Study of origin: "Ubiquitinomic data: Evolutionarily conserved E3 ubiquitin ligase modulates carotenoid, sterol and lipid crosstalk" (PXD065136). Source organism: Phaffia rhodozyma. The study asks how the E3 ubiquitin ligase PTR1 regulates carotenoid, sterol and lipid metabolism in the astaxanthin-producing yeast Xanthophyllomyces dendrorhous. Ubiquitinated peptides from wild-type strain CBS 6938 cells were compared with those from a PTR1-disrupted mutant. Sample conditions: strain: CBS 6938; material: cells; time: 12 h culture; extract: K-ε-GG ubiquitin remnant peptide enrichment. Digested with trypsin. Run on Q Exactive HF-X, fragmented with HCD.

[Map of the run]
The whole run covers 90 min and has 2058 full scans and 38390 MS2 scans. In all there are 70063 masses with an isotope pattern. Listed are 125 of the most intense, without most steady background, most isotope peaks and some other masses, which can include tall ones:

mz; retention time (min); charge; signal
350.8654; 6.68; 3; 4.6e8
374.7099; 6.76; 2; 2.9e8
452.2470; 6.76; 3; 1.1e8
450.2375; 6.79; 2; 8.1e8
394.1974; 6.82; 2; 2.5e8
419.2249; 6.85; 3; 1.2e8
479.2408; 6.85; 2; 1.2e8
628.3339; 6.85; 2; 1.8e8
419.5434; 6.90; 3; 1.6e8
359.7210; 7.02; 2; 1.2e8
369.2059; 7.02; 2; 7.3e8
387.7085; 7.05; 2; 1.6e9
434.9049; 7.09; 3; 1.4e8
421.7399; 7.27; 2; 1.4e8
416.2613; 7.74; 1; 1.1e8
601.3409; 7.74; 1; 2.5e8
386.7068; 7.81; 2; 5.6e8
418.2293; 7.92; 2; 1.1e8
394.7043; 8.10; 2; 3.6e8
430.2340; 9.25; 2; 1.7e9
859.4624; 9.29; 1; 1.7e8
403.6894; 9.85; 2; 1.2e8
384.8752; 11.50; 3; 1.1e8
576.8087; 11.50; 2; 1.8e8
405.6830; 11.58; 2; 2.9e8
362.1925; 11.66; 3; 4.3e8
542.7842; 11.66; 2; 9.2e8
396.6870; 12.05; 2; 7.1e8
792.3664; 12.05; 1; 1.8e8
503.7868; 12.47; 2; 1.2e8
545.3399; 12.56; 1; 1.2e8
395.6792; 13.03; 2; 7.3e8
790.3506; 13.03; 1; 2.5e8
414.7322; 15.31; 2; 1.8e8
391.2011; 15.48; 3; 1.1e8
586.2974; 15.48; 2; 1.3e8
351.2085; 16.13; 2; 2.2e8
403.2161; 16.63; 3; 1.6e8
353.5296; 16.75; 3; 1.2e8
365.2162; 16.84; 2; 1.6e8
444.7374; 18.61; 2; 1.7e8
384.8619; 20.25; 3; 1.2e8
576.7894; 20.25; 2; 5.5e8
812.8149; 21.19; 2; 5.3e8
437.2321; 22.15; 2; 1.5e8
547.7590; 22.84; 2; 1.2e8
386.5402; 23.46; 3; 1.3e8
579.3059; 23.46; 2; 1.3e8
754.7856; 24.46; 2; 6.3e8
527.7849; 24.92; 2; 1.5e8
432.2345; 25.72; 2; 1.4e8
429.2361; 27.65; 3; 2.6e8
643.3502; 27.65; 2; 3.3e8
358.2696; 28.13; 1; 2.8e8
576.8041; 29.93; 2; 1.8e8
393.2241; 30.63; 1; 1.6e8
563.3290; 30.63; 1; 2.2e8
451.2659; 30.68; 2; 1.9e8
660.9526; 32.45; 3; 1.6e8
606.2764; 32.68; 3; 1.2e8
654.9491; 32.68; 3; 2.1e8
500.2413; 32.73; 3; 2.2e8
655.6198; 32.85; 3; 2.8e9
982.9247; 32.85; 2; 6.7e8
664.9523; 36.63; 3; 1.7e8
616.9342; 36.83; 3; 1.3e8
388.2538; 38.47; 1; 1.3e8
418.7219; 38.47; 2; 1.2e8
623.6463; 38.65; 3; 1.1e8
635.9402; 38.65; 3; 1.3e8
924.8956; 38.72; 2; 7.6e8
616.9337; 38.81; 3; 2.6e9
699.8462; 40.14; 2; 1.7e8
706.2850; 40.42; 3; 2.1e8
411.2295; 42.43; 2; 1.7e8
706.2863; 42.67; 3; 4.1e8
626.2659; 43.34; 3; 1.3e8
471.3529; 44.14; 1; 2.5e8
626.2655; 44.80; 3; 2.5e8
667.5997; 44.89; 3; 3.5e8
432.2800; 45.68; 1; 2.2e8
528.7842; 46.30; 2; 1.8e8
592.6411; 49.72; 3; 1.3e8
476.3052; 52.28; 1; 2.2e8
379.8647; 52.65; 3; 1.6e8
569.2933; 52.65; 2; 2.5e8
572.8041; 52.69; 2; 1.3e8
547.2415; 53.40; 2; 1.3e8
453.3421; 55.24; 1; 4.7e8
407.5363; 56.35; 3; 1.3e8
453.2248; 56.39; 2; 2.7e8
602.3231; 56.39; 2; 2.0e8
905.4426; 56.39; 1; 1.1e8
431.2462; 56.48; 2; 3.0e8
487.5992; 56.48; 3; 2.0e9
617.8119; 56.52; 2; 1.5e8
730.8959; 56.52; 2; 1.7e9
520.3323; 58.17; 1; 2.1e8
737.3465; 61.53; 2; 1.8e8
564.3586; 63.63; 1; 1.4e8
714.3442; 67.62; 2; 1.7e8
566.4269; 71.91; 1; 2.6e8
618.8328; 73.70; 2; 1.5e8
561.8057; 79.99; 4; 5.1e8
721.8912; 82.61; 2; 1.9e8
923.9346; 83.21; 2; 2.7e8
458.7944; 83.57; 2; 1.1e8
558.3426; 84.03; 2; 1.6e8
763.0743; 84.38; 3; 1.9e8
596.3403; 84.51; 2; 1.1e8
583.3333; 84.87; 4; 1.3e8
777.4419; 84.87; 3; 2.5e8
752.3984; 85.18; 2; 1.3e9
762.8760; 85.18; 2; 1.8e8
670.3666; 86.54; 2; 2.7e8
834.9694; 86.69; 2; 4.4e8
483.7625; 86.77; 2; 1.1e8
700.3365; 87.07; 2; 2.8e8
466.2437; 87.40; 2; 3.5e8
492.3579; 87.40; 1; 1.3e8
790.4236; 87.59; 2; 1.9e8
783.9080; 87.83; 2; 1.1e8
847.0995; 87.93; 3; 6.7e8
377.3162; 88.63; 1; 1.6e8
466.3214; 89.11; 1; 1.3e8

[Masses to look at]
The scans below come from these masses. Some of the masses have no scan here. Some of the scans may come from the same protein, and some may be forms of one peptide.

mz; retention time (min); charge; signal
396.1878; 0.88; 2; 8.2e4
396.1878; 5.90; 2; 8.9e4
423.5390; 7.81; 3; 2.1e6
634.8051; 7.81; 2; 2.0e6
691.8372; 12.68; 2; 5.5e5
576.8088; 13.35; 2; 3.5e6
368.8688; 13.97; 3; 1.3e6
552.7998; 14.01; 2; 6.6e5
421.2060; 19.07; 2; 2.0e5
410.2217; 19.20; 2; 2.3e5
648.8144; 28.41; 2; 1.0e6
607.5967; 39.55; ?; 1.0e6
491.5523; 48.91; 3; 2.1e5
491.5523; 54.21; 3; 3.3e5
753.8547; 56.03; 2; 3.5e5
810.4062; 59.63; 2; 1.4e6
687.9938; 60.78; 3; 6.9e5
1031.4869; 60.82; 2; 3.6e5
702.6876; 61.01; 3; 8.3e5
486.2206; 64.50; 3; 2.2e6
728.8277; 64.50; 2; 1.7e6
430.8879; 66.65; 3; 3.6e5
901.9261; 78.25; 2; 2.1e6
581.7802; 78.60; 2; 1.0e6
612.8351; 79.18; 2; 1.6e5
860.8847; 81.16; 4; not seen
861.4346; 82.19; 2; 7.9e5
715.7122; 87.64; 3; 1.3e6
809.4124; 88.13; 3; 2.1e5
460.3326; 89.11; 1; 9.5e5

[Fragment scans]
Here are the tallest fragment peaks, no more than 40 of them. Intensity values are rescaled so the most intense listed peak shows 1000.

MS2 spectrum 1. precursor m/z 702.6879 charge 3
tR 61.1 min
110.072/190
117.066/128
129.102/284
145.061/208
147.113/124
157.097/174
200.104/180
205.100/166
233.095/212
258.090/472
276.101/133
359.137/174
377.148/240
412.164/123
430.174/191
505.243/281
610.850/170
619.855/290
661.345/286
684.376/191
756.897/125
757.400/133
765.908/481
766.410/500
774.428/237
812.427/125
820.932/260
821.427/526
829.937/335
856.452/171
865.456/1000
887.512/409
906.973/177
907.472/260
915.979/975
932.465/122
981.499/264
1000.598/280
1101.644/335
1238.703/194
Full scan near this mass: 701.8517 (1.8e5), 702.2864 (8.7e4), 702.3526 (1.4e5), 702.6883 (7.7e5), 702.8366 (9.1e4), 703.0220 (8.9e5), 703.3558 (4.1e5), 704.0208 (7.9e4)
Sequence: GSMTAQYEHTILLRPTC[Carbamidomethyl]K [firm]
Source protein: Methionine aminopeptidase 2 (A0A0F7SS69, Phaffia rhodozyma)
Explained peaks:
110.072/190 <immonium H>
117.066/128 <a2>
129.102/284 <y1-H2O>
145.061/208 <b2>
147.113/124 <y1>
157.097/174 <unassigned>
200.104/180 <internal AQ>
205.100/166 <internal MT-CO>
233.095/212 <internal MT>
258.090/472 <b3-H2O>
276.101/133 <b3>
359.137/174 <b4-H2O>
377.148/240 <b4>
412.164/123 <unassigned>
430.174/191 <b5-H2O>
505.243/281 <y4>
610.850/170 <y10-H2O^2>
619.855/290 <y10^2>
661.345/286 <y5>
684.376/191 <y11^2>
756.897/125 <y12-H2O^2>
757.400/133 <y6-NH3>
765.908/481 <y12^2>
766.410/500 <y12^2 M+1>
774.428/237 <y6>
812.427/125 <unassigned>
820.932/260 <y13-H2O^2>
821.427/526 <y13-NH3^2>
829.937/335 <y13^2>
856.452/171 <y14-H2O^2>
865.456/1000 <y14^2>
887.512/409 <y7>
906.973/177 <y15-H2O^2>
907.472/260 <y15-NH3^2>
915.979/975 <y15^2>
932.465/122 <unassigned>
981.499/264 <y16^2>
1000.598/280 <y8>
1101.644/335 <y9>
1238.703/194 <y10>

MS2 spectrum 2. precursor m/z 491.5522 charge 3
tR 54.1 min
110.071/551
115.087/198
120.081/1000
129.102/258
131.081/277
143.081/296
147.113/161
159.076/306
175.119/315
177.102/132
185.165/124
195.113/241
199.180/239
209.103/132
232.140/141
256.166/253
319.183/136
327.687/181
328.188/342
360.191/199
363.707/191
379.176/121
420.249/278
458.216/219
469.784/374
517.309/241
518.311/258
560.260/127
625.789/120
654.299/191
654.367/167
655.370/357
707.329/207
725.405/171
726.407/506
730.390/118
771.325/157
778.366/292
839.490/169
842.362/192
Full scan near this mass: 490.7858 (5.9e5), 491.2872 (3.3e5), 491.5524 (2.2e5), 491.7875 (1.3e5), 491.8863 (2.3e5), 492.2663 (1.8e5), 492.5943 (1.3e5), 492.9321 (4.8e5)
Sequence: TGFSTHAFNMGM[Oxidation]R [fair] or TGFSTHAFNM[Oxidation]GMR [speculative]
Same sequence; the site is what is uncertain.
Source protein: Immunoglobulin-like fold (A0A0F7SU24, Phaffia rhodozyma)
Explained peaks (best match):
110.071/551 <immonium H>
115.087/198 <unassigned>
120.081/1000 <immonium F>
129.102/258 <unassigned>
131.081/277 <a2>
143.081/296 <unassigned>
147.113/161 <unassigned>
159.076/306 <b2>
175.119/315 <y1>
177.102/132 <unassigned>
185.165/124 <unassigned>
195.113/241 <unassigned>
199.180/239 <unassigned>
209.103/132 <unassigned>
232.140/141 <unassigned>
256.166/253 <unassigned>
319.183/136 <unassigned>
327.687/181 <unassigned>
328.188/342 <unassigned>
360.191/199 <unassigned>
363.707/191 <unassigned>
379.176/121 <y3>
420.249/278 <unassigned>
458.216/219 <unassigned>
469.784/374 <unassigned>
517.309/241 <unassigned>
518.311/258 <unassigned>
560.260/127 <y5-CH4SO>
625.789/120 <unassigned>
654.299/191 <unassigned>
654.367/167 <unassigned>
655.370/357 <unassigned>
707.329/207 <y6-CH4SO>
725.405/171 <unassigned>
726.407/506 <unassigned>
730.390/118 <unassigned>
771.325/157 <y6>
778.366/292 <y7-CH4SO>
839.490/169 <unassigned>
842.362/192 <y7>

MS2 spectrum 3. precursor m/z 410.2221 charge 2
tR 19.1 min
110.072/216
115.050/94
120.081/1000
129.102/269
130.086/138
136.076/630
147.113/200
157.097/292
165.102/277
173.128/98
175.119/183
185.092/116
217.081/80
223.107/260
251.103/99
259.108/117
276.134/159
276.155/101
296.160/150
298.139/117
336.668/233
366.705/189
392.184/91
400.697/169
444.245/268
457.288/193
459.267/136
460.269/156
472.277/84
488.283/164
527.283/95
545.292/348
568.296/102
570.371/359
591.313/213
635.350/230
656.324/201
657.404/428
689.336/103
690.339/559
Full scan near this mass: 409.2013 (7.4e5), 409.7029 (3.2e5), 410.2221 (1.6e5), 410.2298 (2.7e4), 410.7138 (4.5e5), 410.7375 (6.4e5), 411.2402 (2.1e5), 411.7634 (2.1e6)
Sequence: SPFAQAAK [firm]
Source protein: ELYS-like domain (A0A0F7SK60, Phaffia rhodozyma)
Explained peaks:
110.072/216 <unassigned>
115.050/94 <unassigned>
120.081/1000 <immonium F>
129.102/269 <y1-H2O>
130.086/138 <y1-NH3>
136.076/630 <unassigned>
147.113/200 <y1>
157.097/292 <a2>
165.102/277 <unassigned>
173.128/98 <unassigned>
175.119/183 <unassigned>
185.092/116 <b2>
217.081/80 <unassigned>
223.107/260 <unassigned>
251.103/99 <unassigned>
259.108/117 <unassigned>
276.134/159 <unassigned>
276.155/101 <unassigned>
296.160/150 <unassigned>
298.139/117 <unassigned>
336.668/233 <unassigned>
366.705/189 <y7^2>
392.184/91 <unassigned>
400.697/169 <unassigned>
444.245/268 <unassigned>
457.288/193 <unassigned>
459.267/136 <unassigned>
460.269/156 <unassigned>
472.277/84 <unassigned>
488.283/164 <y5>
527.283/95 <unassigned>
545.292/348 <unassigned>
568.296/102 <unassigned>
570.371/359 <unassigned>
591.313/213 <unassigned>
635.350/230 <y6>
656.324/201 <unassigned>
657.404/428 <unassigned>
689.336/103 <unassigned>
690.339/559 <unassigned>

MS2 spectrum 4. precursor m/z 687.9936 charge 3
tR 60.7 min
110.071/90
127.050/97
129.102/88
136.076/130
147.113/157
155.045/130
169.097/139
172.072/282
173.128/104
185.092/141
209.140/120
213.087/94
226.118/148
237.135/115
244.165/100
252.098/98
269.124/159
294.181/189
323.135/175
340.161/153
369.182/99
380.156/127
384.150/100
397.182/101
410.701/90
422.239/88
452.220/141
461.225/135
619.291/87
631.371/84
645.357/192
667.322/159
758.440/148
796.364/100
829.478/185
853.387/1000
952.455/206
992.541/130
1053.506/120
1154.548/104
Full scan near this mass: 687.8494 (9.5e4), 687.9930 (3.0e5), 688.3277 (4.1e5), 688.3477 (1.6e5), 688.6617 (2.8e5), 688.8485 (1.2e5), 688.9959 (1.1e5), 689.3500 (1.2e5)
Sequence: GNPAGPQNATTTVGENMQFK [firm]
Source protein: Eukaryotic translation initiation factor 3 subunit G (TIF35, A0A0F7SGP7, Phaffia rhodozyma)
Explained peaks:
110.071/90 <unassigned>
127.050/97 <unassigned>
129.102/88 <y1-H2O>
136.076/130 <unassigned>
147.113/157 <y1>
155.045/130 <b2-NH3>
169.097/139 <internal PA>
172.072/282 <b2>
173.128/104 <unassigned>
185.092/141 <unassigned>
209.140/120 <unassigned>
213.087/94 <unassigned>
226.118/148 <internal PQ>
237.135/115 <unassigned>
244.165/100 <unassigned>
252.098/98 <b3-NH3>
269.124/159 <b3>
294.181/189 <y2>
323.135/175 <b4-NH3>
340.161/153 <b4>
369.182/99 <unassigned>
380.156/127 <b5-NH3>
384.150/100 <unassigned>
397.182/101 <b5>
410.701/90 <unassigned>
422.239/88 <y3>
452.220/141 <unassigned>
461.225/135 <unassigned>
619.291/87 <y11-H2O^2>
631.371/84 <unassigned>
645.357/192 <unassigned>
667.322/159 <y5>
758.440/148 <unassigned>
796.364/100 <y6>
829.478/185 <unassigned>
853.387/1000 <y7>
952.455/206 <y8>
992.541/130 <unassigned>
1053.506/120 <y9>
1154.548/104 <y10>

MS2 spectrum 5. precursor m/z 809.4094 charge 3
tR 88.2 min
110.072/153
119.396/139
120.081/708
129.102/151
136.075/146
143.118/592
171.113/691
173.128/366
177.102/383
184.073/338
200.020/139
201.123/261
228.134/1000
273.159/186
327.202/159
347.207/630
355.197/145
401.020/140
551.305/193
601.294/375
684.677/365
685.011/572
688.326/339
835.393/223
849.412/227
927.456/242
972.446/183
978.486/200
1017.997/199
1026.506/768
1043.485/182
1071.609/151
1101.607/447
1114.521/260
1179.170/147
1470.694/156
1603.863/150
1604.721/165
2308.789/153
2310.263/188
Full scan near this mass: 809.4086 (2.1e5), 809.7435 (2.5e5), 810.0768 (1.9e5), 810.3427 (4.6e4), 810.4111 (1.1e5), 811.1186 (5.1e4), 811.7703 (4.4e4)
Sequence: GIGFPTGVNLNEIAAHFSPNAGDK [firm]
Source protein: Methionine aminopeptidase 2 (A0A0F7SS69, Phaffia rhodozyma)
Explained peaks:
110.072/153 <immonium H>
119.396/139 <unassigned>
120.081/708 <immonium F>
129.102/151 <y1-H2O>
136.075/146 <unassigned>
143.118/592 <a2>
171.113/691 <b2>
173.128/366 <unassigned>
177.102/383 <unassigned>
184.073/338 <unassigned>
200.020/139 <unassigned>
201.123/261 <unassigned>
228.134/1000 <b3>
273.159/186 <unassigned>
327.202/159 <internal VNL>
347.207/630 <unassigned>
355.197/145 <internal PTGV>
401.020/140 <unassigned>
551.305/193 <unassigned>
601.294/375 <y6>
684.677/365 <unassigned>
685.011/572 <unassigned>
688.326/339 <y7>
835.393/223 <y8>
849.412/227 <y16^2>
927.456/242 <y18^2>
972.446/183 <y9>
978.486/200 <unassigned>
1017.997/199 <y20-NH3^2>
1026.506/768 <y20^2>
1043.485/182 <y10>
1071.609/151 <unassigned>
1101.607/447 <unassigned>
1114.521/260 <y11>
1179.170/147 <unassigned>
1470.694/156 <y14>
1603.863/150 <unassigned>
1604.721/165 <unassigned>
2308.789/153 <unassigned>
2310.263/188 <unassigned>

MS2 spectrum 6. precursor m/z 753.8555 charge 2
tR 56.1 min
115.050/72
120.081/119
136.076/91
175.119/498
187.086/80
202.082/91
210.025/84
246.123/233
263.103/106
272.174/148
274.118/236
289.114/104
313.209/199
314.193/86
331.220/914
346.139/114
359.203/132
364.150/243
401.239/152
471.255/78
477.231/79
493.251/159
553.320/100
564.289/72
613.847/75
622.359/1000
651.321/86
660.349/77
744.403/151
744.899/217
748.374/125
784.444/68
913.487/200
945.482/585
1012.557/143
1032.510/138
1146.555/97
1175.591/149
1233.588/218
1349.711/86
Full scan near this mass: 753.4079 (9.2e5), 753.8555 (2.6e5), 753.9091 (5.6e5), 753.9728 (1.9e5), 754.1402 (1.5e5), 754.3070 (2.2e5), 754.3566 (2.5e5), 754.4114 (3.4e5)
Sequence: SWSNSPSTGMISPR [firm]
Source protein: Kinase-like protein (A0A0F7SH39, Phaffia rhodozyma)
Explained peaks:
115.050/72 <unassigned>
120.081/119 <unassigned>
136.076/91 <unassigned>
175.119/498 <y1>
187.086/80 <unassigned>
202.082/91 <unassigned>
210.025/84 <unassigned>
246.123/233 <a2>
263.103/106 <unassigned>
272.174/148 <y2>
274.118/236 <b2>
289.114/104 <internal SNS>
313.209/199 <unassigned>
314.193/86 <unassigned>
331.220/914 <unassigned>
346.139/114 <unassigned>
359.203/132 <y3>
364.150/243 <unassigned>
401.239/152 <unassigned>
471.255/78 <unassigned>
477.231/79 <unassigned>
493.251/159 <unassigned>
553.320/100 <unassigned>
564.289/72 <unassigned>
613.847/75 <unassigned>
622.359/1000 <unassigned>
651.321/86 <unassigned>
660.349/77 <y6>
744.403/151 <unassigned>
744.899/217 <unassigned>
748.374/125 <unassigned>
784.444/68 <unassigned>
913.487/200 <unassigned>
945.482/585 <y9>
1012.557/143 <unassigned>
1032.510/138 <y10>
1146.555/97 <y11>
1175.591/149 <unassigned>
1233.588/218 <y12>
1349.711/86 <unassigned>

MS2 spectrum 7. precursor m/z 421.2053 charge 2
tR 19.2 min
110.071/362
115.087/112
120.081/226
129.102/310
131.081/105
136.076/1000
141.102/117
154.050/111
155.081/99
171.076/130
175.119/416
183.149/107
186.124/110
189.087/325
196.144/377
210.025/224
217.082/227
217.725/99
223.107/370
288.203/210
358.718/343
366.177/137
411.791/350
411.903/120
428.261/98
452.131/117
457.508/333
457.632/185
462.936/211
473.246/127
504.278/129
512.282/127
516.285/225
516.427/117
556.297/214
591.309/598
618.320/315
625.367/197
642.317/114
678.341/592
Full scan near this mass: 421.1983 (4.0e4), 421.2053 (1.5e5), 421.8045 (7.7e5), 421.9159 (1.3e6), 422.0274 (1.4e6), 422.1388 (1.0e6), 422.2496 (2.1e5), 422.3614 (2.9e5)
Sequence: YSSSELR [firm]
Source protein: Methionine aminopeptidase 2 (A0A0F7SS69, Phaffia rhodozyma)
Explained peaks:
110.071/362 <unassigned>
115.087/112 <unassigned>
120.081/226 <unassigned>
129.102/310 <unassigned>
131.081/105 <unassigned>
136.076/1000 <immonium Y>
141.102/117 <unassigned>
154.050/111 <unassigned>
155.081/99 <unassigned>
171.076/130 <unassigned>
175.119/416 <y1>
183.149/107 <unassigned>
186.124/110 <unassigned>
189.087/325 <unassigned>
196.144/377 <unassigned>
210.025/224 <unassigned>
217.082/227 <unassigned>
217.725/99 <unassigned>
223.107/370 <a2>
288.203/210 <y2>
358.718/343 <unassigned>
366.177/137 <unassigned>
411.791/350 <unassigned>
411.903/120 <unassigned>
428.261/98 <unassigned>
452.131/117 <unassigned>
457.508/333 <unassigned>
457.632/185 <unassigned>
462.936/211 <unassigned>
473.246/127 <unassigned>
504.278/129 <y4>
512.282/127 <unassigned>
516.285/225 <unassigned>
516.427/117 <unassigned>
556.297/214 <unassigned>
591.309/598 <y5>
618.320/315 <unassigned>
625.367/197 <unassigned>
642.317/114 <unassigned>
678.341/592 <y6>

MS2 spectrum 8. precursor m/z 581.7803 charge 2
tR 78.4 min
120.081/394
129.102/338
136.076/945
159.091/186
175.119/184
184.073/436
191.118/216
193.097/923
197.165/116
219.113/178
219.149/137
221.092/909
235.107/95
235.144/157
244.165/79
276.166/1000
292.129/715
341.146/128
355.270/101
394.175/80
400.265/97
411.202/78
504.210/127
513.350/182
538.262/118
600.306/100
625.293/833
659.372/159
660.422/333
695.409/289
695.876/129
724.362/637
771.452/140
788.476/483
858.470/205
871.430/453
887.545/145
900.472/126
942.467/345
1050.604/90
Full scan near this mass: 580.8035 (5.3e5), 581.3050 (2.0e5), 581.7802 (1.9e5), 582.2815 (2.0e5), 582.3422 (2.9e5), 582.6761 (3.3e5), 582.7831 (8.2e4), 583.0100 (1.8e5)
Sequence: GYAFVSFDTR [firm]
Source protein: Eukaryotic translation initiation factor 3 subunit G (TIF35, A0A0F7SGP7, Phaffia rhodozyma)
Explained peaks:
120.081/394 <immonium F>
129.102/338 <unassigned>
136.076/945 <immonium Y>
159.091/186 <unassigned>
175.119/184 <y1>
184.073/436 <unassigned>
191.118/216 <internal AF-CO>
193.097/923 <a2>
197.165/116 <unassigned>
219.113/178 <internal AF>
219.149/137 <unassigned>
221.092/909 <b2>
235.107/95 <internal YA>
235.144/157 <unassigned>
244.165/79 <unassigned>
276.166/1000 <y2>
292.129/715 <b3>
341.146/128 <unassigned>
355.270/101 <unassigned>
394.175/80 <unassigned>
400.265/97 <unassigned>
411.202/78 <unassigned>
504.210/127 <unassigned>
513.350/182 <unassigned>
538.262/118 <b5>
600.306/100 <unassigned>
625.293/833 <b6>
659.372/159 <unassigned>
660.422/333 <unassigned>
695.409/289 <unassigned>
695.876/129 <unassigned>
724.362/637 <y6>
771.452/140 <unassigned>
788.476/483 <unassigned>
858.470/205 <unassigned>
871.430/453 <y7>
887.545/145 <unassigned>
900.472/126 <unassigned>
942.467/345 <y8>
1050.604/90 <unassigned>
Further peaks fit a co-eluting peptide: KLIPDGAYVQFIRPK (3+, m/z 582.34): y2 244.17, b3 355.27, y3 400.27, y4 513.35, y5 660.42, b7 695.41, y6 788.48, b8 858.47, y7 887.55, y8 1050.60

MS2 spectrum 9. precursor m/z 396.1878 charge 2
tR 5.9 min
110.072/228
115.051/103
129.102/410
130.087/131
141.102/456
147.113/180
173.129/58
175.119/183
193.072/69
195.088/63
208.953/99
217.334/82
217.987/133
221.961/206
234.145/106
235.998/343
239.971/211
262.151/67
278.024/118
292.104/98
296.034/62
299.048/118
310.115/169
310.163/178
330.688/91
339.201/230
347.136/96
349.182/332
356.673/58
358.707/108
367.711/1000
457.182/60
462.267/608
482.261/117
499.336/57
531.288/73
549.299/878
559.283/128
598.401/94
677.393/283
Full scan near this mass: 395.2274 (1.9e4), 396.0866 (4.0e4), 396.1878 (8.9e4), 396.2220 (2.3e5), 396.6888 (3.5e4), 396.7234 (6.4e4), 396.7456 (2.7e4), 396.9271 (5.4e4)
Sequence: GDHFTSK [firm]
Source protein: Eukaryotic translation initiation factor 3 subunit G (TIF35, A0A0F7SGP7, Phaffia rhodozyma)
Explained peaks:
110.072/228 <immonium H>
115.051/103 <unassigned>
129.102/410 <y1-H2O>
130.087/131 <y1-NH3>
141.102/456 <unassigned>
147.113/180 <y1>
173.129/58 <unassigned>
175.119/183 <unassigned>
193.072/69 <unassigned>
195.088/63 <unassigned>
208.953/99 <unassigned>
217.334/82 <unassigned>
217.987/133 <unassigned>
221.961/206 <unassigned>
234.145/106 <y2>
235.998/343 <unassigned>
239.971/211 <unassigned>
262.151/67 <unassigned>
278.024/118 <unassigned>
292.104/98 <b3-H2O>
296.034/62 <unassigned>
299.048/118 <unassigned>
310.115/169 <b3>
310.163/178 <y5^2>
330.688/91 <unassigned>
339.201/230 <unassigned>
347.136/96 <unassigned>
349.182/332 <unassigned>
356.673/58 <unassigned>
358.707/108 <unassigned>
367.711/1000 <unassigned>
457.182/60 <b4>
462.267/608 <unassigned>
482.261/117 <y4>
499.336/57 <unassigned>
531.288/73 <unassigned>
549.299/878 <unassigned>
559.283/128 <unassigned>
598.401/94 <unassigned>
677.393/283 <unassigned>

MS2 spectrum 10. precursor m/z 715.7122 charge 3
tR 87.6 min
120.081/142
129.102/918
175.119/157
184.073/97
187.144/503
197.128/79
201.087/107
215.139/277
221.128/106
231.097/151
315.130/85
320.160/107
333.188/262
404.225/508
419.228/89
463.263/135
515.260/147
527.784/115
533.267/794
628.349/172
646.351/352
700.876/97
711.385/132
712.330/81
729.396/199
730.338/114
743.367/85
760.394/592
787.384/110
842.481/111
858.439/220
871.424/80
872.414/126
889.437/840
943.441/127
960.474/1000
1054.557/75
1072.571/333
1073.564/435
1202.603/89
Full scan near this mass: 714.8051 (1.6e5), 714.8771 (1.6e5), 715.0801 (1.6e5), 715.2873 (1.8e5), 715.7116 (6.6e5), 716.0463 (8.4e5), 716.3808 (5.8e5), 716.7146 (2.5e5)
Sequence: TIKPGMTLTEIAENIEAGTR [firm]
Source protein: Methionine aminopeptidase 2 (A0A0F7SS69, Phaffia rhodozyma)
Explained peaks:
120.081/142 <unassigned>
129.102/918 <unassigned>
175.119/157 <y1>
184.073/97 <unassigned>
187.144/503 <a2>
197.128/79 <b2-H2O>
201.087/107 <internal AE>
215.139/277 <b2>
221.128/106 <unassigned>
231.097/151 <internal TE>
315.130/85 <internal AEN>
320.160/107 <unassigned>
333.188/262 <y3>
404.225/508 <y4>
419.228/89 <unassigned>
463.263/135 <b9-H2O^2>
515.260/147 <y5-H2O>
527.784/115 <b10-H2O^2>
533.267/794 <y5>
628.349/172 <b6>
646.351/352 <y6>
700.876/97 <unassigned>
711.385/132 <b7-H2O>
712.330/81 <unassigned>
729.396/199 <b7>
730.338/114 <unassigned>
743.367/85 <y7-NH3>
760.394/592 <y7>
787.384/110 <unassigned>
842.481/111 <b8>
858.439/220 <unassigned>
871.424/80 <y8-H2O>
872.414/126 <y8-NH3>
889.437/840 <y8>
943.441/127 <y9-NH3>
960.474/1000 <y9>
1054.557/75 <b10-H2O>
1072.571/333 <b10>
1073.564/435 <y10>
1202.603/89 <y11>

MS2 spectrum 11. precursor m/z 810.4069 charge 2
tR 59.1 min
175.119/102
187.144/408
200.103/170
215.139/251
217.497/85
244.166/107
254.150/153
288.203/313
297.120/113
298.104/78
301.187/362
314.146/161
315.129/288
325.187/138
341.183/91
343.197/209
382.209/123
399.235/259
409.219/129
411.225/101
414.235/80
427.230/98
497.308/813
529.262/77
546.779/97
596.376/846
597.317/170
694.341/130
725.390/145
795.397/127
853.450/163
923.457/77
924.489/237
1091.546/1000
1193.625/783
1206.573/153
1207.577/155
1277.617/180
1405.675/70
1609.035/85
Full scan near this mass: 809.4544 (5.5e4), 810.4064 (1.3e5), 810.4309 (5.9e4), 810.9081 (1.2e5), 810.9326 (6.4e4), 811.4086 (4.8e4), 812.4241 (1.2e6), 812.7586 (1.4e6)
Sequence: TLQADPAQTYQDIR [firm]
Source protein: Methionine aminopeptidase 2 (A0A0F7SS69, Phaffia rhodozyma)
Explained peaks:
175.119/102 <y1>
187.144/408 <a2>
200.103/170 <unassigned>
215.139/251 <b2>
217.497/85 <unassigned>
244.166/107 <unassigned>
254.150/153 <unassigned>
288.203/313 <y2>
297.120/113 <unassigned>
298.104/78 <unassigned>
301.187/362 <unassigned>
314.146/161 <unassigned>
315.129/288 <internal QAD>
325.187/138 <b3-H2O>
341.183/91 <unassigned>
343.197/209 <b3>
382.209/123 <unassigned>
399.235/259 <unassigned>
409.219/129 <unassigned>
411.225/101 <unassigned>
414.235/80 <b4>
427.230/98 <unassigned>
497.308/813 <unassigned>
529.262/77 <b5>
546.779/97 <unassigned>
596.376/846 <unassigned>
597.317/170 <unassigned>
694.341/130 <unassigned>
725.390/145 <unassigned>
795.397/127 <y6>
853.450/163 <unassigned>
923.457/77 <y7>
924.489/237 <unassigned>
1091.546/1000 <y9>
1193.625/783 <unassigned>
1206.573/153 <y10>
1207.577/155 <y10 M+1>
1277.617/180 <y11>
1405.675/70 <y12>
1609.035/85 <unassigned>

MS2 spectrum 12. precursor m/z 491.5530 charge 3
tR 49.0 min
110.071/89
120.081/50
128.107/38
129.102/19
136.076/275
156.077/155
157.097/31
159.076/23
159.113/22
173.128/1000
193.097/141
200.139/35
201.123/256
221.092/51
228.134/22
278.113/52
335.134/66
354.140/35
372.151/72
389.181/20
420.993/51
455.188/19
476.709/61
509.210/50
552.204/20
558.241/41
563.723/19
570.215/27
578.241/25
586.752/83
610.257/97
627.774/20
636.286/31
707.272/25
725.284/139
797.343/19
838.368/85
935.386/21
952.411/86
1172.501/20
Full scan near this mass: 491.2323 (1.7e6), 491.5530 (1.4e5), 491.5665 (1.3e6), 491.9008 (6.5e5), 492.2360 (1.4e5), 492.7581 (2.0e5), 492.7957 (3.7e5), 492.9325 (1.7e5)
Sequence: TGFSTHAFNM[Oxidation]GMR [speculative] or TGFSTHAFNMGM[Oxidation]R [speculative]
Same sequence; the site is what is uncertain.
Source protein: Immunoglobulin-like fold (A0A0F7SU24, Phaffia rhodozyma), if the peptide is right
Explained peaks (best match):
110.071/89 <immonium H>
120.081/50 <immonium F>
128.107/38 <unassigned>
129.102/19 <unassigned>
136.076/275 <unassigned>
156.077/155 <unassigned>
157.097/31 <unassigned>
159.076/23 <b2>
159.113/22 <unassigned>
173.128/1000 <unassigned>
193.097/141 <unassigned>
200.139/35 <unassigned>
201.123/256 <unassigned>
221.092/51 <unassigned>
228.134/22 <unassigned>
278.113/52 <unassigned>
335.134/66 <unassigned>
354.140/35 <unassigned>
372.151/72 <unassigned>
389.181/20 <unassigned>
420.993/51 <unassigned>
455.188/19 <unassigned>
476.709/61 <unassigned>
509.210/50 <unassigned>
552.204/20 <unassigned>
558.241/41 <unassigned>
563.723/19 <unassigned>
570.215/27 <unassigned>
578.241/25 <unassigned>
586.752/83 <unassigned>
610.257/97 <unassigned>
627.774/20 <unassigned>
636.286/31 <unassigned>
707.272/25 <unassigned>
725.284/139 <unassigned>
797.343/19 <unassigned>
838.368/85 <unassigned>
935.386/21 <unassigned>
952.411/86 <unassigned>
1172.501/20 <unassigned>

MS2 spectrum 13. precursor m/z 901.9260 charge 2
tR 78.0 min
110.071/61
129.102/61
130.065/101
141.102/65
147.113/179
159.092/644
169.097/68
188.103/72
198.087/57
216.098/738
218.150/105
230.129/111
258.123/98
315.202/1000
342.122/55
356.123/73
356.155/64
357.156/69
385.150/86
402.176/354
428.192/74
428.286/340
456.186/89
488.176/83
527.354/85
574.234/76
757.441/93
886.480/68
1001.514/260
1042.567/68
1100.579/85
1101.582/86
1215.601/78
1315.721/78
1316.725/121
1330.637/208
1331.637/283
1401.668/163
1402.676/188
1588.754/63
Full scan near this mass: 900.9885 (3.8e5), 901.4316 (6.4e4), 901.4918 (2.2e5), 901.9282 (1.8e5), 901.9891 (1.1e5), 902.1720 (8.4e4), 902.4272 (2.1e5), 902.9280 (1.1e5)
Sequence: TNWADDVDETEVLPAK [firm]
Source protein: Eukaryotic translation initiation factor 3 subunit G (TIF35, A0A0F7SGP7, Phaffia rhodozyma)
Explained peaks:
110.071/61 <unassigned>
129.102/61 <y1-H2O>
130.065/101 <unassigned>
141.102/65 <internal PA-CO>
147.113/179 <y1>
159.092/644 <immonium W>
169.097/68 <internal PA>
188.103/72 <a2>
198.087/57 <b2-H2O>
216.098/738 <b2>
218.150/105 <y2>
230.129/111 <internal WA-CO>
258.123/98 <internal WA>
315.202/1000 <y3>
342.122/55 <unassigned>
356.123/73 <unassigned>
356.155/64 <unassigned>
357.156/69 <unassigned>
385.150/86 <b3-NH3>
402.176/354 <b3>
428.192/74 <unassigned>
428.286/340 <y4>
456.186/89 <b4-NH3>
488.176/83 <internal WADD>
527.354/85 <y5>
574.234/76 <unassigned>
757.441/93 <y7>
886.480/68 <y8>
1001.514/260 <y9>
1042.567/68 <unassigned>
1100.579/85 <y10>
1101.582/86 <y10 M+1>
1215.601/78 <y11>
1315.721/78 <unassigned>
1316.725/121 <unassigned>
1330.637/208 <y12>
1331.637/283 <y12 M+1>
1401.668/163 <y13>
1402.676/188 <y13 M+1>
1588.754/63 <unassigned>

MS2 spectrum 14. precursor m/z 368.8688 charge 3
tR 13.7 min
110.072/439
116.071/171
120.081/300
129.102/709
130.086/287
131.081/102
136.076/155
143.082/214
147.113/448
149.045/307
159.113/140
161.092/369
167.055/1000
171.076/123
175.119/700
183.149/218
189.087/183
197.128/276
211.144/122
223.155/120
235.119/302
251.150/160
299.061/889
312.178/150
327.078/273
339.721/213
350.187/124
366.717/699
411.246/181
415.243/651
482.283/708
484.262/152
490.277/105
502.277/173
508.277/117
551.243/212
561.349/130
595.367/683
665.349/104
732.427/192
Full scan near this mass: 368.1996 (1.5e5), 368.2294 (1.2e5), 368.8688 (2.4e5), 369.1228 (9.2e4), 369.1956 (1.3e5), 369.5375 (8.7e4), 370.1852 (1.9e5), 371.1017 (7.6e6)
Sequence: TSSPHLAVHR [firm]
Source protein: ELYS-like domain (A0A0F7SK60, Phaffia rhodozyma)
Explained peaks:
110.072/439 <immonium H>
116.071/171 <unassigned>
120.081/300 <unassigned>
129.102/709 <unassigned>
130.086/287 <unassigned>
131.081/102 <unassigned>
136.076/155 <unassigned>
143.082/214 <unassigned>
147.113/448 <unassigned>
149.045/307 <unassigned>
159.113/140 <unassigned>
161.092/369 <a2>
167.055/1000 <unassigned>
171.076/123 <b2-H2O>
175.119/700 <y1>
183.149/218 <unassigned>
189.087/183 <b2>
197.128/276 <unassigned>
211.144/122 <unassigned>
223.155/120 <internal HL-CO>
235.119/302 <internal PH>
251.150/160 <internal HL>
299.061/889 <unassigned>
312.178/150 <y2>
327.078/273 <unassigned>
339.721/213 <unassigned>
350.187/124 <unassigned>
366.717/699 <y6^2>
411.246/181 <y3>
415.243/651 <y7^2>
482.283/708 <y4>
484.262/152 <unassigned>
490.277/105 <unassigned>
502.277/173 <y9^2>
508.277/117 <unassigned>
551.243/212 <unassigned>
561.349/130 <unassigned>
595.367/683 <y5>
665.349/104 <unassigned>
732.427/192 <y6>

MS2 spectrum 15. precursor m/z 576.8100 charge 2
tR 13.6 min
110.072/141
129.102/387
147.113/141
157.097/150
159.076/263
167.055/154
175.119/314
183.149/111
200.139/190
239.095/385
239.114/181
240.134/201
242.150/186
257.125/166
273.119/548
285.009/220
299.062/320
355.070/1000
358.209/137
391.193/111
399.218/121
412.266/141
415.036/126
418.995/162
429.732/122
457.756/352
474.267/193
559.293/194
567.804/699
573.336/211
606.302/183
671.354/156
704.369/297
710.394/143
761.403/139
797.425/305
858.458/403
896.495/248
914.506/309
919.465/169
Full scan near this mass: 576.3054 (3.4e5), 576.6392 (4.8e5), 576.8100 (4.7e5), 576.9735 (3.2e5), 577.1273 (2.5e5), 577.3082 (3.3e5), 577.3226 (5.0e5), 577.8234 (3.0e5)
Sequence: QQVSHVVAER [firm]
Source protein: Eukaryotic translation initiation factor 3 subunit G (TIF35, A0A0F7SGP7, Phaffia rhodozyma)
Explained peaks:
110.072/141 <immonium H>
129.102/387 <unassigned>
147.113/141 <unassigned>
157.097/150 <unassigned>
159.076/263 <unassigned>
167.055/154 <unassigned>
175.119/314 <y1>
183.149/111 <unassigned>
200.139/190 <unassigned>
239.095/385 <unassigned>
239.114/181 <b2-H2O>
240.134/201 <unassigned>
242.150/186 <unassigned>
257.125/166 <b2>
273.119/548 <unassigned>
285.009/220 <unassigned>
299.062/320 <unassigned>
355.070/1000 <unassigned>
358.209/137 <unassigned>
391.193/111 <unassigned>
399.218/121 <y7^2>
412.266/141 <unassigned>
415.036/126 <unassigned>
418.995/162 <unassigned>
429.732/122 <unassigned>
457.756/352 <unassigned>
474.267/193 <y4>
559.293/194 <unassigned>
567.804/699 <p-H2O^2>
573.336/211 <y5>
606.302/183 <unassigned>
671.354/156 <unassigned>
704.369/297 <unassigned>
710.394/143 <y6>
761.403/139 <unassigned>
797.425/305 <y7>
858.458/403 <unassigned>
896.495/248 <y8>
914.506/309 <unassigned>
919.465/169 <unassigned>

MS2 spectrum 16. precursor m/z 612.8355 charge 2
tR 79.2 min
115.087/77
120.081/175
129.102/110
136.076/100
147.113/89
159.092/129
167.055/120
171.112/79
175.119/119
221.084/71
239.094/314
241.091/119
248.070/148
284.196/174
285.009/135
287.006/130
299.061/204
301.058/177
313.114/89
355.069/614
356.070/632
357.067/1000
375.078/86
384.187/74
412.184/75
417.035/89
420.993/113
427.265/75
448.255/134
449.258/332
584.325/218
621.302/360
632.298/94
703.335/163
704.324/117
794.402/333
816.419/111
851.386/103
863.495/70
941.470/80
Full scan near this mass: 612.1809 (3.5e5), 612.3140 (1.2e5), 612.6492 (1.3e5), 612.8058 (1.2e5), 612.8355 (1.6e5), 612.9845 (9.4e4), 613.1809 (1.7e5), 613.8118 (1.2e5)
Sequence: IGLFPSSYVNK [good]
Source protein: Adaptor protein GRB2, contains SH2 and SH3 domains (A0A0F7SRV4, Phaffia rhodozyma)
Explained peaks:
115.087/77 <unassigned>
120.081/175 <immonium F>
129.102/110 <y1-H2O>
136.076/100 <immonium Y>
147.113/89 <y1>
159.092/129 <unassigned>
167.055/120 <unassigned>
171.112/79 <b2>
175.119/119 <unassigned>
221.084/71 <unassigned>
239.094/314 <unassigned>
241.091/119 <unassigned>
248.070/148 <unassigned>
284.196/174 <b3>
285.009/135 <unassigned>
287.006/130 <unassigned>
299.061/204 <unassigned>
301.058/177 <unassigned>
313.114/89 <unassigned>
355.069/614 <unassigned>
356.070/632 <unassigned>
357.067/1000 <unassigned>
375.078/86 <unassigned>
384.187/74 <unassigned>
412.184/75 <unassigned>
417.035/89 <unassigned>
420.993/113 <unassigned>
427.265/75 <unassigned>
448.255/134 <unassigned>
449.258/332 <unassigned>
584.325/218 <unassigned>
621.302/360 <unassigned>
632.298/94 <unassigned>
703.335/163 <unassigned>
704.324/117 <unassigned>
794.402/333 <y7>
816.419/111 <unassigned>
851.386/103 <unassigned>
863.495/70 <unassigned>
941.470/80 <y8>

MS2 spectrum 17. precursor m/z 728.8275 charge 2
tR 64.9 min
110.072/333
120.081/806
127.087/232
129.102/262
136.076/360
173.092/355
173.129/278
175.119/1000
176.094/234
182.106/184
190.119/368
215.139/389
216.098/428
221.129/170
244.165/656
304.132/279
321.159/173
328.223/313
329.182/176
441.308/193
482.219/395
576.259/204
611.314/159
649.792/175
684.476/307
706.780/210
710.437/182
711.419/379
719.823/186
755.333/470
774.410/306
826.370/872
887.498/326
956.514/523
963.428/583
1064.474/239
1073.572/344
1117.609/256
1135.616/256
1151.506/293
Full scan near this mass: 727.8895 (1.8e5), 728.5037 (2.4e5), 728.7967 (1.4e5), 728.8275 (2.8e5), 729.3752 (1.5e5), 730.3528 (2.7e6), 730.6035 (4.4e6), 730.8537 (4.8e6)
Sequence: TGFSTHAFNMGMR [firm]
Source protein: Immunoglobulin-like fold (A0A0F7SU24, Phaffia rhodozyma)
Explained peaks:
110.072/333 <immonium H>
120.081/806 <immonium F>
127.087/232 <unassigned>
129.102/262 <unassigned>
136.076/360 <unassigned>
173.092/355 <unassigned>
173.129/278 <unassigned>
175.119/1000 <y1>
176.094/234 <unassigned>
182.106/184 <unassigned>
190.119/368 <unassigned>
215.139/389 <unassigned>
216.098/428 <unassigned>
221.129/170 <unassigned>
244.165/656 <unassigned>
304.132/279 <unassigned>
321.159/173 <unassigned>
328.223/313 <unassigned>
329.182/176 <unassigned>
441.308/193 <unassigned>
482.219/395 <b9^2>
576.259/204 <unassigned>
611.314/159 <unassigned>
649.792/175 <y11^2>
684.476/307 <unassigned>
706.780/210 <unassigned>
710.437/182 <unassigned>
711.419/379 <unassigned>
719.823/186 <p-H2O^2>
755.333/470 <y6>
774.410/306 <unassigned>
826.370/872 <y7>
887.498/326 <unassigned>
956.514/523 <unassigned>
963.428/583 <b9>
1064.474/239 <y9>
1073.572/344 <unassigned>
1117.609/256 <unassigned>
1135.616/256 <unassigned>
1151.506/293 <unassigned>

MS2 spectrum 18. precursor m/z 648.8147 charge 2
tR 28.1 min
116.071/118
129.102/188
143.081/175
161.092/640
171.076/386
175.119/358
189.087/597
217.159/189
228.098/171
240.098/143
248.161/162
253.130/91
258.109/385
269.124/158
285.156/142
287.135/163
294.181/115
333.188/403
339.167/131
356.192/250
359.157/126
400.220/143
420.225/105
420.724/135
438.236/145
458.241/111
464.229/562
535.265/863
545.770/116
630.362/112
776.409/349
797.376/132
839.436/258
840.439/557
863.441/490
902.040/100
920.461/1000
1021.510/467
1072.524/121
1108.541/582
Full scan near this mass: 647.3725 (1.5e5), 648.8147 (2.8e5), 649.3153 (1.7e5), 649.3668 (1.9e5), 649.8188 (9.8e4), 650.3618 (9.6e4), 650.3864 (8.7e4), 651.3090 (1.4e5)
Sequence: TSSTGSQLAMGTR [firm]
Source protein: ELYS-like domain (A0A0F7SK60, Phaffia rhodozyma)
Explained peaks:
116.071/118 <unassigned>
129.102/188 <unassigned>
143.081/175 <unassigned>
161.092/640 <a2>
171.076/386 <b2-H2O>
175.119/358 <y1>
189.087/597 <b2>
217.159/189 <unassigned>
228.098/171 <unassigned>
240.098/143 <unassigned>
248.161/162 <unassigned>
253.130/91 <unassigned>
258.109/385 <b3-H2O>
269.124/158 <unassigned>
285.156/142 <unassigned>
287.135/163 <unassigned>
294.181/115 <unassigned>
333.188/403 <y3>
339.167/131 <unassigned>
356.192/250 <unassigned>
359.157/126 <b4-H2O>
400.220/143 <internal SQLA>
420.225/105 <unassigned>
420.724/135 <unassigned>
438.236/145 <unassigned>
458.241/111 <unassigned>
464.229/562 <y4>
535.265/863 <y5>
545.770/116 <y11-H2O^2>
630.362/112 <unassigned>
776.409/349 <y7>
797.376/132 <unassigned>
839.436/258 <unassigned>
840.439/557 <unassigned>
863.441/490 <y8>
902.040/100 <unassigned>
920.461/1000 <y9>
1021.510/467 <y10>
1072.524/121 <unassigned>
1108.541/582 <y11>

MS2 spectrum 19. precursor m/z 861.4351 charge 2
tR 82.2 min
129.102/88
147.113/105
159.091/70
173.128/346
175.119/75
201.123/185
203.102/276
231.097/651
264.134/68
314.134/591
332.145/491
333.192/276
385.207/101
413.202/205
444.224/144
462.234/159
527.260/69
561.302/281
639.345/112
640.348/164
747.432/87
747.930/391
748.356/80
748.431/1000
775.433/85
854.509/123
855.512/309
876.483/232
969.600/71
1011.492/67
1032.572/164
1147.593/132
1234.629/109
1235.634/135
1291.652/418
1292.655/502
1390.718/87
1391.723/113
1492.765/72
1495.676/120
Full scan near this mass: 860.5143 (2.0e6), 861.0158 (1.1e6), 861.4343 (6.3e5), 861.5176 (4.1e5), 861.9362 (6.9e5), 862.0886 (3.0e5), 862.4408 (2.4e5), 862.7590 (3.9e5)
Sequence: TETVGSDGVTTIVEWK [firm]
Source protein: Eukaryotic translation initiation factor 3 subunit G (TIF35, A0A0F7SGP7, Phaffia rhodozyma)
Explained peaks:
129.102/88 <y1-H2O>
147.113/105 <y1>
159.091/70 <immonium W>
173.128/346 <internal TV-CO>
175.119/75 <unassigned>
201.123/185 <internal TV>
203.102/276 <a2>
231.097/651 <b2>
264.134/68 <unassigned>
314.134/591 <b3-H2O>
332.145/491 <b3>
333.192/276 <y2>
385.207/101 <unassigned>
413.202/205 <b4-H2O>
444.224/144 <y3-H2O>
462.234/159 <y3>
527.260/69 <unassigned>
561.302/281 <y4>
639.345/112 <unassigned>
640.348/164 <unassigned>
747.432/87 <unassigned>
747.930/391 <unassigned>
748.356/80 <unassigned>
748.431/1000 <unassigned>
775.433/85 <y6>
854.509/123 <unassigned>
855.512/309 <unassigned>
876.483/232 <y7>
969.600/71 <unassigned>
1011.492/67 <unassigned>
1032.572/164 <y9>
1147.593/132 <y10>
1234.629/109 <y11>
1235.634/135 <y11 M+1>
1291.652/418 <y12>
1292.655/502 <y12 M+1>
1390.718/87 <y13>
1391.723/113 <y13 M+1>
1492.765/72 <unassigned>
1495.676/120 <unassigned>

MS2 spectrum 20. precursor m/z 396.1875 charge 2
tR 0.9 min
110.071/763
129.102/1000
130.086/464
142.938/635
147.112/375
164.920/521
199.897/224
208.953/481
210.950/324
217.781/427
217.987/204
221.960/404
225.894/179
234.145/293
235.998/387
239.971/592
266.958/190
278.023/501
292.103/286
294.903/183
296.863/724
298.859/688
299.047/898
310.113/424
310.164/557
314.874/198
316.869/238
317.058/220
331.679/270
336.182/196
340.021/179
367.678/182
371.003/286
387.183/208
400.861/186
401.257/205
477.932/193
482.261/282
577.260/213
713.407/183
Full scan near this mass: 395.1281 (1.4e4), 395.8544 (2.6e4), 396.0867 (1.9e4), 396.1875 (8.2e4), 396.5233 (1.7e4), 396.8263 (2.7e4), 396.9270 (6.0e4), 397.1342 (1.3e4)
The same precursor as scan 9, but 5 min earlier. Recurring here: scan 9's b3, y1, y2, y4 and y5^2.
Sequence: GDHFTSK [firm]
Source protein: Eukaryotic translation initiation factor 3 subunit G (TIF35, A0A0F7SGP7, Phaffia rhodozyma)
Explained peaks:
110.071/763 <immonium H>
129.102/1000 <y1-H2O>
130.086/464 <y1-NH3>
142.938/635 <unassigned>
147.112/375 <y1>
164.920/521 <unassigned>
199.897/224 <unassigned>
208.953/481 <unassigned>
210.950/324 <unassigned>
217.781/427 <unassigned>
217.987/204 <unassigned>
221.960/404 <unassigned>
225.894/179 <unassigned>
234.145/293 <y2>
235.998/387 <unassigned>
239.971/592 <unassigned>
266.958/190 <unassigned>
278.023/501 <unassigned>
292.103/286 <b3-H2O>
294.903/183 <unassigned>
296.863/724 <unassigned>
298.859/688 <unassigned>
299.047/898 <unassigned>
310.113/424 <b3>
310.164/557 <y5^2>
314.874/198 <unassigned>
316.869/238 <unassigned>
317.058/220 <unassigned>
331.679/270 <unassigned>
336.182/196 <unassigned>
340.021/179 <unassigned>
367.678/182 <y6^2>
371.003/286 <unassigned>
387.183/208 <p-H2O^2>
400.861/186 <unassigned>
401.257/205 <unassigned>
477.932/193 <unassigned>
482.261/282 <y4>
577.260/213 <unassigned>
713.407/183 <unassigned>

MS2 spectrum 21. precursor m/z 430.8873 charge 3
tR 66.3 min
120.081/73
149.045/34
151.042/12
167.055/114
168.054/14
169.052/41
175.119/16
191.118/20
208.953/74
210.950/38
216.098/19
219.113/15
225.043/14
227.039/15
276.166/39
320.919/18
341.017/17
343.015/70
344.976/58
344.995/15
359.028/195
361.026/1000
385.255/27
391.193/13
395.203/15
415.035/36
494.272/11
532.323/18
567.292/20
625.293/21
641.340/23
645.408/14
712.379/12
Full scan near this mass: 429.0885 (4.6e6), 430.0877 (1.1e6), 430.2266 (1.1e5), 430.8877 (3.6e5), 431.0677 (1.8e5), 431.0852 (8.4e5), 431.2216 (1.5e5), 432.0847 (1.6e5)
Sequence: KGYAFVSFDTR [good]
Source protein: Eukaryotic translation initiation factor 3 subunit G (TIF35, A0A0F7SGP7, Phaffia rhodozyma)
Explained peaks:
120.081/73 <immonium F>
149.045/34 <unassigned>
151.042/12 <unassigned>
167.055/114 <unassigned>
168.054/14 <unassigned>
169.052/41 <unassigned>
175.119/16 <y1>
191.118/20 <unassigned>
208.953/74 <unassigned>
210.950/38 <unassigned>
216.098/19 <unassigned>
219.113/15 <unassigned>
225.043/14 <unassigned>
227.039/15 <unassigned>
276.166/39 <y2>
320.919/18 <unassigned>
341.017/17 <unassigned>
343.015/70 <unassigned>
344.976/58 <unassigned>
344.995/15 <unassigned>
359.028/195 <unassigned>
361.026/1000 <unassigned>
385.255/27 <unassigned>
391.193/13 <y3>
395.203/15 <unassigned>
415.035/36 <unassigned>
494.272/11 <unassigned>
532.323/18 <unassigned>
567.292/20 <b5>
625.293/21 <y5>
641.340/23 <unassigned>
645.408/14 <unassigned>
712.379/12 <unassigned>
Further peaks fit a co-eluting peptide: FAFVGYR (2+, m/z 430.23): b2 219.11, y3 395.20, y4 494.27, y5 641.34, y6 712.38

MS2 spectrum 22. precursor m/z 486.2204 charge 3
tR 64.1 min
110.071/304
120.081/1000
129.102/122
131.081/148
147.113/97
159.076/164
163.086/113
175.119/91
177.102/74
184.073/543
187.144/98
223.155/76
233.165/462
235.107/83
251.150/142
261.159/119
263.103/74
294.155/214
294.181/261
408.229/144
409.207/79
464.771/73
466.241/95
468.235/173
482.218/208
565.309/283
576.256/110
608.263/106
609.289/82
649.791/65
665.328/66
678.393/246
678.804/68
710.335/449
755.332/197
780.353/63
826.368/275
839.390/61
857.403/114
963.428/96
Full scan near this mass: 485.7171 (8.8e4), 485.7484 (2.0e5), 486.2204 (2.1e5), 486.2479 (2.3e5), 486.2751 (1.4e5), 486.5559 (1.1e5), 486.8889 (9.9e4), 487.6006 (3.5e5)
The same neutral mass as scan 17, in a different charge state. The peaks in common include that scan's b9, b9^2, y1, y6, y7 and y11^2.
Sequence: TGFSTHAFNMGMR [firm]
Source protein: Immunoglobulin-like fold (A0A0F7SU24, Phaffia rhodozyma)
Explained peaks:
110.071/304 <immonium H>
120.081/1000 <immonium F>
129.102/122 <unassigned>
131.081/148 <a2>
147.113/97 <unassigned>
159.076/164 <b2>
163.086/113 <unassigned>
175.119/91 <y1>
177.102/74 <unassigned>
184.073/543 <unassigned>
187.144/98 <unassigned>
223.155/76 <unassigned>
233.165/462 <unassigned>
235.107/83 <unassigned>
251.150/142 <unassigned>
261.159/119 <unassigned>
263.103/74 <unassigned>
294.155/214 <unassigned>
294.181/261 <unassigned>
408.229/144 <unassigned>
409.207/79 <unassigned>
464.771/73 <unassigned>
466.241/95 <unassigned>
468.235/173 <unassigned>
482.218/208 <b9^2>
565.309/283 <unassigned>
576.256/110 <unassigned>
608.263/106 <y5>
609.289/82 <unassigned>
649.791/65 <y11^2>
665.328/66 <unassigned>
678.393/246 <unassigned>
678.804/68 <unassigned>
710.335/449 <unassigned>
755.332/197 <y6>
780.353/63 <unassigned>
826.368/275 <y7>
839.390/61 <unassigned>
857.403/114 <unassigned>
963.428/96 <b9>
Further peaks fit a co-eluting peptide: LFTAEDFK (2+, m/z 485.75): y1 147.11, b2 261.16, y2 294.18, y3 409.21, y5 609.29, y6 710.34, y7 857.40

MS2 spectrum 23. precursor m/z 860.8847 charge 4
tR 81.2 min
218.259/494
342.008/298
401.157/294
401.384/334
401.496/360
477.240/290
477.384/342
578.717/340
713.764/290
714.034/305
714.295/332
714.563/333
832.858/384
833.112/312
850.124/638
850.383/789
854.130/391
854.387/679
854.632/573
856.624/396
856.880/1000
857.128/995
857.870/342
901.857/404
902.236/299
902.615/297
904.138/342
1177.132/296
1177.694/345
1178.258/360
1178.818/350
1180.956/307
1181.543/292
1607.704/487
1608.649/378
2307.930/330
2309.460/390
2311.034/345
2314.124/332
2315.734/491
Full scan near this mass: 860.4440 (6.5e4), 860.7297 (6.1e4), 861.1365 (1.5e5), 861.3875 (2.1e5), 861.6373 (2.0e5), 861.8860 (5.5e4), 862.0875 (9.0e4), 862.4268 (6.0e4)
Sequence: unknown

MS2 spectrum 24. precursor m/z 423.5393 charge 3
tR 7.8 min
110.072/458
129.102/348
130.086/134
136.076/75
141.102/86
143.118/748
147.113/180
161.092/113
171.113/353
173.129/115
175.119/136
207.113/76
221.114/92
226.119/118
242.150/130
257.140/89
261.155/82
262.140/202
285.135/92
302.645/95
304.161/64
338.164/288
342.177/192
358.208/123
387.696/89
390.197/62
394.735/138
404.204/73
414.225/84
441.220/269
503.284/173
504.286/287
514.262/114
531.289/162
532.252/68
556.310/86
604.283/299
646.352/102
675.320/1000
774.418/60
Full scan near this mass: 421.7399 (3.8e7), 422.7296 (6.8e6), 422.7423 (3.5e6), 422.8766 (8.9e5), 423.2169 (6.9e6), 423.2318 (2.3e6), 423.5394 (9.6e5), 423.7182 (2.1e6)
Sequence: TSQC[Carbamidomethyl]VHPTPNK [good]
Source protein: Kinase-like protein (A0A0F7SH39, Phaffia rhodozyma)
Explained peaks:
110.072/458 <immonium H>
129.102/348 <y1-H2O>
130.086/134 <y1-NH3>
136.076/75 <unassigned>
141.102/86 <unassigned>
143.118/748 <unassigned>
147.113/180 <y1>
161.092/113 <a2>
171.113/353 <unassigned>
173.129/115 <unassigned>
175.119/136 <unassigned>
207.113/76 <unassigned>
221.114/92 <unassigned>
226.119/118 <unassigned>
242.150/130 <unassigned>
257.140/89 <unassigned>
261.155/82 <y2>
262.140/202 <unassigned>
285.135/92 <unassigned>
302.645/95 <unassigned>
304.161/64 <unassigned>
338.164/288 <unassigned>
342.177/192 <unassigned>
358.208/123 <y3>
387.696/89 <unassigned>
390.197/62 <unassigned>
394.735/138 <unassigned>
404.204/73 <unassigned>
414.225/84 <unassigned>
441.220/269 <unassigned>
503.284/173 <unassigned>
504.286/287 <unassigned>
514.262/114 <unassigned>
531.289/162 <unassigned>
532.252/68 <y9-NH3^2>
556.310/86 <y5>
604.283/299 <unassigned>
646.352/102 <unassigned>
675.320/1000 <unassigned>
774.418/60 <y7-H2O>

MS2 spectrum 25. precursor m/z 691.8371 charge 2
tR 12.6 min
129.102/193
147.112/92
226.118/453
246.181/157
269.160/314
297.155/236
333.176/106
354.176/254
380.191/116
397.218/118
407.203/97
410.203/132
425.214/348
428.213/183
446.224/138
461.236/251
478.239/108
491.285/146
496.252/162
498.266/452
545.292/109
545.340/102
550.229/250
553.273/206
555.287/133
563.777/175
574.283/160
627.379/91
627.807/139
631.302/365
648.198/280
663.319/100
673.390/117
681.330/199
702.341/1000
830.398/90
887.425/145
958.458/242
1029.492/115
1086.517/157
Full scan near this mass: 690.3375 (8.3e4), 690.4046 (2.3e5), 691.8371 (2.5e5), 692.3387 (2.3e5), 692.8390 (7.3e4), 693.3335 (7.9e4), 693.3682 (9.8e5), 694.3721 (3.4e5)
Sequence: no confident match

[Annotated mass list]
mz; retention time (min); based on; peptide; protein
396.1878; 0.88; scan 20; GDHFTSK; TIF35
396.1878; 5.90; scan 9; GDHFTSK; TIF35
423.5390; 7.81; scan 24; TSQC[Carbamidomethyl]VHPTPNK; Kinase-like protein (A0A0F7SH39)
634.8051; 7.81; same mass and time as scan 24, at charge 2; TSQC[Carbamidomethyl]VHPTPNK; Kinase-like protein (A0A0F7SH39)
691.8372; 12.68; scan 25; not assigned; -
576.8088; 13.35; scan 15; QQVSHVVAER; TIF35
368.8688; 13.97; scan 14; TSSPHLAVHR; ELYS-like domain (A0A0F7SK60)
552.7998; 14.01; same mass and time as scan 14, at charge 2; TSSPHLAVHR; ELYS-like domain (A0A0F7SK60)
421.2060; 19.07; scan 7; YSSSELR; Methionine aminopeptidase 2 (A0A0F7SS69)
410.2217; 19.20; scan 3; SPFAQAAK; ELYS-like domain (A0A0F7SK60)
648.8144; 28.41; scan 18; TSSTGSQLAMGTR; ELYS-like domain (A0A0F7SK60)
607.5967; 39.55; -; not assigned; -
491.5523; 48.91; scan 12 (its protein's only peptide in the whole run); TGFSTHAFNM[Oxidation]GMR (only a guess); Immunoglobulin-like fold (A0A0F7SU24), if the peptide is right (rests on one peptide)
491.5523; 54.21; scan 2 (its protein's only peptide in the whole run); TGFSTHAFNMGM[Oxidation]R (site uncertain); Immunoglobulin-like fold (A0A0F7SU24) (rests on one peptide)
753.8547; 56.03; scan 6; SWSNSPSTGMISPR; Kinase-like protein (A0A0F7SH39)
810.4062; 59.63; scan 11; TLQADPAQTYQDIR; Methionine aminopeptidase 2 (A0A0F7SS69)
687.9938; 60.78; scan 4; GNPAGPQNATTTVGENMQFK; TIF35
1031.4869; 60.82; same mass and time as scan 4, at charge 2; GNPAGPQNATTTVGENMQFK; TIF35
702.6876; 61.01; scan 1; GSMTAQYEHTILLRPTC[Carbamidomethyl]K; Methionine aminopeptidase 2 (A0A0F7SS69)
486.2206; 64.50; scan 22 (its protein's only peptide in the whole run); TGFSTHAFNMGMR; Immunoglobulin-like fold (A0A0F7SU24) (rests on one peptide)
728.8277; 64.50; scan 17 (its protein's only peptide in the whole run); TGFSTHAFNMGMR; Immunoglobulin-like fold (A0A0F7SU24) (rests on one peptide)
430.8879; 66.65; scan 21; KGYAFVSFDTR; TIF35
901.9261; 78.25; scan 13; TNWADDVDETEVLPAK; TIF35
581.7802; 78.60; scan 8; GYAFVSFDTR; TIF35
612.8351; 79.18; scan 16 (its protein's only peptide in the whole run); IGLFPSSYVNK; Adaptor protein GRB2, contains SH2 and SH3 domains (A0A0F7SRV4) (rests on one peptide)
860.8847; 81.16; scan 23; not assigned; -
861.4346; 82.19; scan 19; TETVGSDGVTTIVEWK; TIF35
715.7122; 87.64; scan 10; TIKPGMTLTEIAENIEAGTR; Methionine aminopeptidase 2 (A0A0F7SS69)
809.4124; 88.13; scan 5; GIGFPTGVNLNEIAAHFSPNAGDK; Methionine aminopeptidase 2 (A0A0F7SS69)
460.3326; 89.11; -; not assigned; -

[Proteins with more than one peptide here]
- Scans 1, 5, 7, 10 and 11: 5 peptides of Methionine aminopeptidase 2 (A0A0F7SS69, Phaffia rhodozyma). These scans cover residues 71-77, 82-95, 111-130, 141-164 and 377-394 of its 403 residues.
- Scans 3, 14 and 18: 3 peptides of ELYS-like domain (A0A0F7SK60, Phaffia rhodozyma). These scans cover residues 378-387, 504-511 and 860-872 of its 882 residues.
- Scans 4, 8, 9, 13, 15, 19, 20 and 21: 7 peptides of Eukaryotic translation initiation factor 3 subunit G (TIF35, A0A0F7SGP7, Phaffia rhodozyma). These scans cover residues 7-38, 59-68, 79-98, 131-137 and 255-265 of its 298 residues.
- Scans 6 and 24: 2 peptides of Kinase-like protein (A0A0F7SH39, Phaffia rhodozyma). These scans cover residues 13-23 and 563-576 of its 1105 residues.